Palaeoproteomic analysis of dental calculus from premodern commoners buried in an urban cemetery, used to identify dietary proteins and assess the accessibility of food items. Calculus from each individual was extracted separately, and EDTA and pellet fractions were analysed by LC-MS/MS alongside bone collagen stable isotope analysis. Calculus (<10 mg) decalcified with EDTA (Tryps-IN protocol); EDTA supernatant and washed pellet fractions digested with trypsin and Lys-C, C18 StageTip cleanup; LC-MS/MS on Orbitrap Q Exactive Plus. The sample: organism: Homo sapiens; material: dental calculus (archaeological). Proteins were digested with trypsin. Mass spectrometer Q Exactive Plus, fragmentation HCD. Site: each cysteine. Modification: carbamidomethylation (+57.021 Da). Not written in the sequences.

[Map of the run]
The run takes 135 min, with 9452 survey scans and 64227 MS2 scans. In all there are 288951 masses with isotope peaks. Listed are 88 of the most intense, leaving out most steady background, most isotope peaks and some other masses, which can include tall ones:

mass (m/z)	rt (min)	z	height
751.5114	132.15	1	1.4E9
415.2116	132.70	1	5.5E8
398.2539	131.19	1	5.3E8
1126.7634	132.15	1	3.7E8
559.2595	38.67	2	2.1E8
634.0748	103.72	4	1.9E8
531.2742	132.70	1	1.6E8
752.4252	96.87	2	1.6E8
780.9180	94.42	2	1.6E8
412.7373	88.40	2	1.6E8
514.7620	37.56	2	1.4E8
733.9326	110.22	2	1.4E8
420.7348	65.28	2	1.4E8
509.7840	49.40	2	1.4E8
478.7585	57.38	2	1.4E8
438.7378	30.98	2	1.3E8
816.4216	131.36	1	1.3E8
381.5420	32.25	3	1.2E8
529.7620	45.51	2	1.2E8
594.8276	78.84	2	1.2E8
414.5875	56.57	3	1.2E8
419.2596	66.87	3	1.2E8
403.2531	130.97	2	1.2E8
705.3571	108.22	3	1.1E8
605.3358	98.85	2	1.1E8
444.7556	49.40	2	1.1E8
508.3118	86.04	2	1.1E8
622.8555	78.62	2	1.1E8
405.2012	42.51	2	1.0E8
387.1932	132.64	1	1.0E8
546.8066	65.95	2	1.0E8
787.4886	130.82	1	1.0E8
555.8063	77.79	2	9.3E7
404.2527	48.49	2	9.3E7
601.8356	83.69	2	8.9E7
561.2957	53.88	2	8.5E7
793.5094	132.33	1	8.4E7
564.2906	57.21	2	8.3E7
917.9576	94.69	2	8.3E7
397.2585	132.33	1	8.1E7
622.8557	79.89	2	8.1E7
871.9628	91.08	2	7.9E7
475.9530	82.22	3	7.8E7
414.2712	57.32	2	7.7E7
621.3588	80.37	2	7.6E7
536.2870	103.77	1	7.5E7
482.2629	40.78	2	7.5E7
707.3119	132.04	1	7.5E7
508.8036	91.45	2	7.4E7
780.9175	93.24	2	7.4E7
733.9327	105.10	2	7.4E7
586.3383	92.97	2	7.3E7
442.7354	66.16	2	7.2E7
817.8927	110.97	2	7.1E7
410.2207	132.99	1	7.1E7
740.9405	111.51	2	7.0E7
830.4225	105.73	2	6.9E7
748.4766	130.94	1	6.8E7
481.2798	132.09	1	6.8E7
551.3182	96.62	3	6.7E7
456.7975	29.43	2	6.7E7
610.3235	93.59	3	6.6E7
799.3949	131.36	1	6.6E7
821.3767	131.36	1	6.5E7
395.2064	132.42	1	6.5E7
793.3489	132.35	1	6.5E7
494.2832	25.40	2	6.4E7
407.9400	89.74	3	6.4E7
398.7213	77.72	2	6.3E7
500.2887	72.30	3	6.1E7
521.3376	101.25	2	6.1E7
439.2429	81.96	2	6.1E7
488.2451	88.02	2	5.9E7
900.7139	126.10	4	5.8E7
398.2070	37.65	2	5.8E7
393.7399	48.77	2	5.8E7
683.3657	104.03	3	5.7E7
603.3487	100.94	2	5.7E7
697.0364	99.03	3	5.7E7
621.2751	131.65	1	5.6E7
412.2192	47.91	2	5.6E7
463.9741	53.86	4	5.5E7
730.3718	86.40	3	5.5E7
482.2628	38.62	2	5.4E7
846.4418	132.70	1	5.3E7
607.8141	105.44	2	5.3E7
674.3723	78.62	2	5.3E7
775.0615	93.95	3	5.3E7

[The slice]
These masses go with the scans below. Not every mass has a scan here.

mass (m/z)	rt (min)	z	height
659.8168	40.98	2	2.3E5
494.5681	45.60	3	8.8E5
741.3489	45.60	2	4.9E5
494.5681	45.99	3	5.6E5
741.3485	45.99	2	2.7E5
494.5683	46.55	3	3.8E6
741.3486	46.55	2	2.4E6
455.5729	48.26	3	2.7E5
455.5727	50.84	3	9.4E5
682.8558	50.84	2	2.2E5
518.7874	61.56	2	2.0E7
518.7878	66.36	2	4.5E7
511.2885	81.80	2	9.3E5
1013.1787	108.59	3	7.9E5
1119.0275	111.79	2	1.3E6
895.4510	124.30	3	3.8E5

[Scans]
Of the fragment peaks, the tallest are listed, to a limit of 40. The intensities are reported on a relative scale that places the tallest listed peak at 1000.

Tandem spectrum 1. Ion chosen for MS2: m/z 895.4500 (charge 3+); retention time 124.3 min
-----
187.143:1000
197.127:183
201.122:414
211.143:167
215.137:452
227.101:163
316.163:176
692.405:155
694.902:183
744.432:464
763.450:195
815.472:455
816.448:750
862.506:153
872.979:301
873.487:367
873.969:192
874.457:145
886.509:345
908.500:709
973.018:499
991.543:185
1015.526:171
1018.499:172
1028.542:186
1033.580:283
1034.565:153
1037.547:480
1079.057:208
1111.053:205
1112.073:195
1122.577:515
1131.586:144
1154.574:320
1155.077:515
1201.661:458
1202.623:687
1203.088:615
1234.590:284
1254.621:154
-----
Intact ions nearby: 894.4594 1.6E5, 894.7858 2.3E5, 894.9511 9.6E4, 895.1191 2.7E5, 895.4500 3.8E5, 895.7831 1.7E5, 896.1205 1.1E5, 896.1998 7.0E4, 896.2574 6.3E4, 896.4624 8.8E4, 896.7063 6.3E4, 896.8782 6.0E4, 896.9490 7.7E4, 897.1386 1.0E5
Hits:
1. TLCSM[Oxidation]EEAINERIQEVAGSLIFR via the M+2 peak | firm
Marked peaks: 692.405 = y6 | 763.450 = y7 | 862.506 = y8 | 991.543 = y9 | 694.902 = y12^2 | 816.448 = y14^2 | 872.979 = y15^2 | 908.500 = y16^2 | 973.018 = y17^2 | 1037.547 = y18^2 | 1111.053 = y19^2 | 1154.574 = y20^2 | 1234.590 = y21^2 | 215.137 = b2 | 1254.621 = b22^2 | 1028.542 = y18-18^2 | 1079.057 = y19-64^2 | 1122.577 = y20-64^2 | 197.127 = b2-18 | 187.143 = a2 | 201.122 = SL internal | 873.487 = y15^2 iso1 | 1155.077 = y20^2 iso1

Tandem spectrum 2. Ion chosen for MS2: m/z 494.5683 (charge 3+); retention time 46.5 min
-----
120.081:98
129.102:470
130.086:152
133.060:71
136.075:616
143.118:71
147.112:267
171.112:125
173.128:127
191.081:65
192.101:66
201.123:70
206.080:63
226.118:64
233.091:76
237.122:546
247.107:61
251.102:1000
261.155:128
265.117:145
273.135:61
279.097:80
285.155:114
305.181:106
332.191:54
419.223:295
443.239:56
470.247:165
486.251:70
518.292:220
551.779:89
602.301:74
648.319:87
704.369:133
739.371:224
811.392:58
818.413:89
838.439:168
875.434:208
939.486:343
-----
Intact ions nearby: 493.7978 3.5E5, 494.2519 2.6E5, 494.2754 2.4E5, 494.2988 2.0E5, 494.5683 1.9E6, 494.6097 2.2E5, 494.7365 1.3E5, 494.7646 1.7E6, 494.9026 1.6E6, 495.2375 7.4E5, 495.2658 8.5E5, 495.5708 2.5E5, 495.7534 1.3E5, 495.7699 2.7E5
Hits:
1. DYTYTVYRDGTK | firm
Marked peaks: 147.112 = y1 | 305.181 = y3 | 739.371 = y6 | 838.439 = y7 | 939.486 = y8 | 470.247 = y8^2 | 551.779 = y9^2 | 602.301 = y10^2 | 279.097 = b2 | 129.102 = y1-18 | 130.086 = y1-17 | 251.102 = a2 | 173.128 = TV-28 internal | 201.123 = TV internal | 237.122 = YT-28 internal | 247.107 = YT-18 internal | 265.117 = YT internal | 136.075 = imm. Y

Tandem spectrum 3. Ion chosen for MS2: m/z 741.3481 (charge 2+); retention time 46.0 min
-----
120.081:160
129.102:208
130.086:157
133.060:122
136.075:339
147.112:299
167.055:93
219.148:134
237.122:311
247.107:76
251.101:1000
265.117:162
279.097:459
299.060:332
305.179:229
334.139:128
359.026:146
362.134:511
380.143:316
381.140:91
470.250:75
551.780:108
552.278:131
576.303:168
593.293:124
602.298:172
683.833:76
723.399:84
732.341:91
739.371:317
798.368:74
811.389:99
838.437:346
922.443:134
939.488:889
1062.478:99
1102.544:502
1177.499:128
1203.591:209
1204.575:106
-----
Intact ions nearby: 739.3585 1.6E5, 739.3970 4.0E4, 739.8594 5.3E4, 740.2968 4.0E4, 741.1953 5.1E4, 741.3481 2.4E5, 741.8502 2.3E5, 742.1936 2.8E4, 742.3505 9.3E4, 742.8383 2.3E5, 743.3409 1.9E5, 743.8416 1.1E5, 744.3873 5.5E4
Same neutral mass as scan 2, at another charge. The peaks in common include that scan's y1, y3, y6, y7, y8, y8^2, y9^2 and y10^2.
Hits:
1. DYTYTVYRDGTK | firm
Marked peaks: 147.112 = y1 | 305.179 = y3 | 576.303 = y5 | 739.371 = y6 | 838.437 = y7 | 939.488 = y8 | 470.250 = y8^2 | 1102.544 = y9 | 551.780 = y9^2 | 1203.591 = y10 | 602.298 = y10^2 | 683.833 = y11^2 | 279.097 = b2 | 380.143 = b3 | 1062.478 = b8 | 1177.499 = b9 | 129.102 = y1-18 | 130.086 = y1-17 | 922.443 = y8-17 | 593.293 = y10-18^2 | 362.134 = b3-18 | 251.101 = a2 | 732.341 = p-18^2 | 237.122 = YT-28 internal | 247.107 = YT-18 internal | 265.117 = YT internal | 136.075 = imm. Y | 552.278 = y9^2 iso1

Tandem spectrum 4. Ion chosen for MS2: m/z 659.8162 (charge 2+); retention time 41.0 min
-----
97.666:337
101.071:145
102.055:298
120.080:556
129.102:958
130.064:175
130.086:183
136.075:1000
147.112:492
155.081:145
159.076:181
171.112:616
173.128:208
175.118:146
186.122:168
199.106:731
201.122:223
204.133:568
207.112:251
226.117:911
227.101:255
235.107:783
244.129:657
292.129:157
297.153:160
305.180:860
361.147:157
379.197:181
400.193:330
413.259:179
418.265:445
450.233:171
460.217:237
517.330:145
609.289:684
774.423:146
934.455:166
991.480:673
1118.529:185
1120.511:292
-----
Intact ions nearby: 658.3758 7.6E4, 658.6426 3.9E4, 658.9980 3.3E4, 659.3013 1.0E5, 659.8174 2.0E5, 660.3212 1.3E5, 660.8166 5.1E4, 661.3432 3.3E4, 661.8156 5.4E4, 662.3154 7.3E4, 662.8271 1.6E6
Hits:
1. TPEGCEQVLTGK | firm
Marked peaks: 147.112 = y1 | 204.133 = y2 | 305.180 = y3 | 418.265 = y4 | 517.330 = y5 | 774.423 = y7 | 934.455 = y8 | 991.480 = y9 | 1120.511 = y10 | 609.289 = y11^2 | 199.106 = b2 | 129.102 = y1-18 | 130.086 = y1-17 | 186.122 = y2-18 | 171.112 = a2 | 101.071 = imm. Q | 102.055 = imm. E

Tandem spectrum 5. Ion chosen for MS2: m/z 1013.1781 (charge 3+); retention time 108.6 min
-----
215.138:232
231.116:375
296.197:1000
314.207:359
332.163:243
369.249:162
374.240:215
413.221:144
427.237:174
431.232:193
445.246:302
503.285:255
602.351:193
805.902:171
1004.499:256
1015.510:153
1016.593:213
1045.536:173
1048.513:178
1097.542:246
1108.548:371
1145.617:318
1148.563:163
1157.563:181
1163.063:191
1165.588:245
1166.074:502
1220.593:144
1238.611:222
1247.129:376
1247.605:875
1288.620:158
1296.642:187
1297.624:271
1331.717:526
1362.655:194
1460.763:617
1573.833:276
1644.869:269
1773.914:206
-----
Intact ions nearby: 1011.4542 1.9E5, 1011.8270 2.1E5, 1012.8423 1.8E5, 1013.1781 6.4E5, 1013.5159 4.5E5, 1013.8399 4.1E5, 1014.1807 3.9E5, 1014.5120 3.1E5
Hits:
1. LTVMVYN[Deamidated]GEQQEAIESVENATKVENIK | tentative
2. LTVMVYNGEQQEAIESVENATKVENIK via the M+1 peak | speculative
Marked peaks, assuming the first: 374.240 = y3 | 503.285 = y4 | 602.351 = y5 | 1016.593 = y9 | 1145.617 = y10 | 1331.717 = y12 | 1460.763 = y13 | 1573.833 = y14 | 1644.869 = y15 | 1773.914 = y16 | 1015.510 = y18^2 | 1108.548 = y20^2 | 1166.074 = y21^2 | 1247.605 = y22^2 | 1362.655 = y24^2 | 215.138 = b2 | 314.207 = b3 | 445.246 = b4 | 1157.563 = y21-17^2 | 1238.611 = y22-18^2 | 1288.620 = y23-17^2 | 296.197 = b3-18 | 427.237 = b4-18 | 231.116 = VM internal | 332.163 = TVM internal | 431.232 = TVMV internal

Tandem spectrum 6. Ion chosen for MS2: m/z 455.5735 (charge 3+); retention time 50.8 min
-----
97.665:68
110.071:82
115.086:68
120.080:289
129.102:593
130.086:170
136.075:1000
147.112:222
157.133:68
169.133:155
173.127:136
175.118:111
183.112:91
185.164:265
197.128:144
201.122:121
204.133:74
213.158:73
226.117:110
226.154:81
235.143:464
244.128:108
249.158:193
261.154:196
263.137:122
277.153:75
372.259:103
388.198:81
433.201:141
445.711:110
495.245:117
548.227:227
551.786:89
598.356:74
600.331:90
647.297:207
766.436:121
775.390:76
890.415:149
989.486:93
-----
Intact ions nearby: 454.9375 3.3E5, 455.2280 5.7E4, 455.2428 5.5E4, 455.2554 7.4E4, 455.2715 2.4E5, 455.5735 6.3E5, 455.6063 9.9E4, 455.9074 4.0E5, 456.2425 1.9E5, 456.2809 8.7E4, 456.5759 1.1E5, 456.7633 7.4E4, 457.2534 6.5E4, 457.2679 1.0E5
Hits:
1. VYIVDKVN[Deamidated]GDGGK | firm
Marked peaks: 147.112 = y1 | 204.133 = y2 | 261.154 = y3 | 433.201 = y5 | 548.227 = y6 | 647.297 = y7 | 775.390 = y8 | 388.198 = y8^2 | 890.415 = y9 | 445.711 = y9^2 | 989.486 = y10 | 495.245 = y10^2 | 551.786 = y11^2 | 263.137 = b2 | 129.102 = y1-18 | 130.086 = y1-17 | 244.128 = y3-17 | 235.143 = a2 | 185.164 = IV-28 internal | 213.158 = IV internal | 249.158 = YI-28 internal | 277.153 = YI internal | 136.075 = imm. Y

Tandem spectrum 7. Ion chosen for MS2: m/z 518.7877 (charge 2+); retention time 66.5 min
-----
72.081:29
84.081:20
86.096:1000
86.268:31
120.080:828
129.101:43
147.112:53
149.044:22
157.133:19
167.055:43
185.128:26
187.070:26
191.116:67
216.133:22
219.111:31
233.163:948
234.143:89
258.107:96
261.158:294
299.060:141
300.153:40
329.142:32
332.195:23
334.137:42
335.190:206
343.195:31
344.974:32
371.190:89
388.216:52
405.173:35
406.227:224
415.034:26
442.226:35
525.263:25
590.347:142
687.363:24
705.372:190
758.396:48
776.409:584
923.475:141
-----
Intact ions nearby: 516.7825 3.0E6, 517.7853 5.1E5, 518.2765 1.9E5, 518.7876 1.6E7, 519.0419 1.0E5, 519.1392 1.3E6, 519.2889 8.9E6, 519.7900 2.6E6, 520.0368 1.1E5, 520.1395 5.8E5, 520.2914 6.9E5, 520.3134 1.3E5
Hits:
1. IFADAIATSK | tentative
2. LFADAIATSK | tentative
Marked peaks, assuming the first: 147.112 = y1 | 234.143 = y2 | 335.190 = y3 | 406.227 = y4 | 590.347 = y6 | 705.372 = y7 | 776.409 = y8 | 923.475 = y9 | 261.158 = b2 | 332.195 = b3 | 129.101 = y1-18 | 216.133 = y2-18 | 388.216 = y4-18 | 687.363 = y7-18 | 758.396 = y8-18 | 233.163 = a2 | 157.133 = AI-28 internal | 185.128 = AI internal | 187.070 = AD internal | 191.116 = FA-28 internal | 219.111 = FA internal | 258.107 = ADA internal | 300.153 = DAI internal | 334.137 = FAD internal | 371.190 = ADAI internal | 405.173 = FADA internal | 84.081 = imm. K-17 | 86.096 = imm. L/I | 120.080 = imm. F

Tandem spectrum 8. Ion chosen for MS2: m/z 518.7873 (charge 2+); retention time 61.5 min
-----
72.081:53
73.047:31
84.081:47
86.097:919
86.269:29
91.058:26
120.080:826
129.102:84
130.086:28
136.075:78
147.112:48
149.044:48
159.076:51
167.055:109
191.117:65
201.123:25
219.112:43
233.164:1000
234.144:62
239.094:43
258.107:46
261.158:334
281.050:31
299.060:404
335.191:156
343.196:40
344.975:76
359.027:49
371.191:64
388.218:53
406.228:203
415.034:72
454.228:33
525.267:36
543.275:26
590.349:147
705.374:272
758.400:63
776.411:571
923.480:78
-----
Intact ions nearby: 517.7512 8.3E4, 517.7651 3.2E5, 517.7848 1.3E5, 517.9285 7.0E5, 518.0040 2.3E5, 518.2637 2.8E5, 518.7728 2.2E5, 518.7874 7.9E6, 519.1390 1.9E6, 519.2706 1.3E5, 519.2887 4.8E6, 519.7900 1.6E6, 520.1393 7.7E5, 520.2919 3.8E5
Hits:
1. IFADAIATSK | tentative
2. LFADAIATSK | tentative
Marked peaks, assuming the first: 147.112 = y1 | 234.144 = y2 | 335.191 = y3 | 406.228 = y4 | 590.349 = y6 | 705.374 = y7 | 776.411 = y8 | 923.480 = y9 | 261.158 = b2 | 129.102 = y1-18 | 130.086 = y1-17 | 388.218 = y4-18 | 758.400 = y8-18 | 233.164 = a2 | 191.117 = FA-28 internal | 219.112 = FA internal | 258.107 = ADA internal | 371.191 = ADAI internal | 84.081 = imm. K-17 | 86.097 = imm. L/I | 120.080 = imm. F

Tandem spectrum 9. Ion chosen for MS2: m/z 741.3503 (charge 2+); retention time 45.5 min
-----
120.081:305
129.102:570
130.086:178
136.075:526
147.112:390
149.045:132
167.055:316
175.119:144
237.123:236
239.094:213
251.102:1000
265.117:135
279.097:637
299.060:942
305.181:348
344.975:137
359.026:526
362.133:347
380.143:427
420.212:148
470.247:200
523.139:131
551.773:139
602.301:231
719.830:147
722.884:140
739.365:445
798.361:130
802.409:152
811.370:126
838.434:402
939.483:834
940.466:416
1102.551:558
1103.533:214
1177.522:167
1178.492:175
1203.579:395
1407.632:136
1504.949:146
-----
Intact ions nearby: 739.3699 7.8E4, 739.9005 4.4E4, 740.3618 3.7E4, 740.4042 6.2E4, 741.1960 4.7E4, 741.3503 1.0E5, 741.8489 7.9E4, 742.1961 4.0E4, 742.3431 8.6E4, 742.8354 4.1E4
Same neutral mass as scan 2, in a different charge state. Recurring here: that scan's y1, y3, y6, y7, y8, y8^2, y9^2 and y10^2.
Hits:
1. DYTYTVYRDGTK | firm
Marked peaks: 147.112 = y1 | 305.181 = y3 | 420.212 = y4 | 739.365 = y6 | 838.434 = y7 | 939.483 = y8 | 470.247 = y8^2 | 1102.551 = y9 | 551.773 = y9^2 | 1203.579 = y10 | 602.301 = y10^2 | 279.097 = b2 | 380.143 = b3 | 1177.522 = b9 | 129.102 = y1-18 | 130.086 = y1-17 | 362.133 = b3-18 | 251.102 = a2 | 237.123 = YT-28 internal | 265.117 = YT internal | 136.075 = imm. Y

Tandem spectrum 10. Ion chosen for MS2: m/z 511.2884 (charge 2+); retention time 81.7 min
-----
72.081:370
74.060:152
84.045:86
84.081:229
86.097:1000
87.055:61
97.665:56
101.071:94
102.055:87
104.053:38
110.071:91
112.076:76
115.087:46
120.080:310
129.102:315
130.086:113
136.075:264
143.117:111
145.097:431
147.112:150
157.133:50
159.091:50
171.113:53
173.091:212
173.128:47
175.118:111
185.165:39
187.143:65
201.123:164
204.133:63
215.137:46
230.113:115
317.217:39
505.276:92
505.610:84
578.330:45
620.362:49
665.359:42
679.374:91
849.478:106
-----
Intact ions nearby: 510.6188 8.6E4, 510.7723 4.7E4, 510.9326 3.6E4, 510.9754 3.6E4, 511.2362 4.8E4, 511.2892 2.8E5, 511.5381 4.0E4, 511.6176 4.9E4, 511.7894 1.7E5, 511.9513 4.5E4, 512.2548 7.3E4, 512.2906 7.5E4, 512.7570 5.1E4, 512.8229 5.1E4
Hits:
1. TAGLTFNLGK | firm
Marked peaks: 147.112 = y1 | 204.133 = y2 | 317.217 = y3 | 578.330 = y5 | 679.374 = y6 | 849.478 = y8 | 173.091 = b2 | 230.113 = b3 | 129.102 = y1-18 | 130.086 = y1-17 | 74.060 = a1 | 145.097 = a2 | 143.117 = GL-28 internal | 171.113 = GL internal | 187.143 = LT-28 internal | 215.137 = LT internal | 84.081 = imm. K-17 | 86.097 = imm. L/I | 87.055 = imm. N | 120.080 = imm. F

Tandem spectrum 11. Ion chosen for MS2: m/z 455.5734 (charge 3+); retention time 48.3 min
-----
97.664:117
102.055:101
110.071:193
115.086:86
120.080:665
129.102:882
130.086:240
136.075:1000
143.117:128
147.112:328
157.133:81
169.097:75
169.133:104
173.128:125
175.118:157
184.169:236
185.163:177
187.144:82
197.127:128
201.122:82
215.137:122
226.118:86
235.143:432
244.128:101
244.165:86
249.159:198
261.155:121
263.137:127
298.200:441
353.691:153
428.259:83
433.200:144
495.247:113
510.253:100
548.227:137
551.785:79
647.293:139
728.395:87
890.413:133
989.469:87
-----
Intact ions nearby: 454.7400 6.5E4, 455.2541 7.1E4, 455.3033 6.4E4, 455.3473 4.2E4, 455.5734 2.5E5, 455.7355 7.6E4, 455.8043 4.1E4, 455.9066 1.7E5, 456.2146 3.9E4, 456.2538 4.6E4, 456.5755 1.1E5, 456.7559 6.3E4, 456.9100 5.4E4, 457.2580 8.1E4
The same precursor as scan 6, but 3 min earlier. Shared peaks include scan 6's y3, y5, y6, y7, y9, y10, y10^2 and y11^2.
Hits:
1. VYIVDKVN[Deamidated]GDGGK | firm
Marked peaks: 147.112 = y1 | 261.155 = y3 | 433.200 = y5 | 548.227 = y6 | 647.293 = y7 | 890.413 = y9 | 989.469 = y10 | 495.247 = y10^2 | 551.785 = y11^2 | 263.137 = b2 | 129.102 = y1-18 | 130.086 = y1-17 | 244.128 = y3-17 | 235.143 = a2 | 136.075 = imm. Y

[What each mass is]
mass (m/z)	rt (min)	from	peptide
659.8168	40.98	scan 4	TPEGCEQVLTGK
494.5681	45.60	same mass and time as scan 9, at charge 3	DYTYTVYRDGTK
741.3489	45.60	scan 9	DYTYTVYRDGTK
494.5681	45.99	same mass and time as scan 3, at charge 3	DYTYTVYRDGTK
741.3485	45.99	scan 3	DYTYTVYRDGTK
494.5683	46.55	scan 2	DYTYTVYRDGTK
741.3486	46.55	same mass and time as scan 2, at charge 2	DYTYTVYRDGTK
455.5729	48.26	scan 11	VYIVDKVN[Deamidated]GDGGK
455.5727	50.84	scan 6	VYIVDKVN[Deamidated]GDGGK
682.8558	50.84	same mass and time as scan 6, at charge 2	VYIVDKVN[Deamidated]GDGGK
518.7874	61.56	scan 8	IFADAIATSK (I or L uncertain)
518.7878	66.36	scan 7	IFADAIATSK (I or L uncertain)
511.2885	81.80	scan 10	TAGLTFNLGK
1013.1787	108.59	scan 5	LTVMVYN[Deamidated]GEQQEAIESVENATKVENIK (uncertain)
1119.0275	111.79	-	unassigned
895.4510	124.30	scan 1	TLCSM[Oxidation]EEAINERIQEVAGSLIFR via the M+2 peak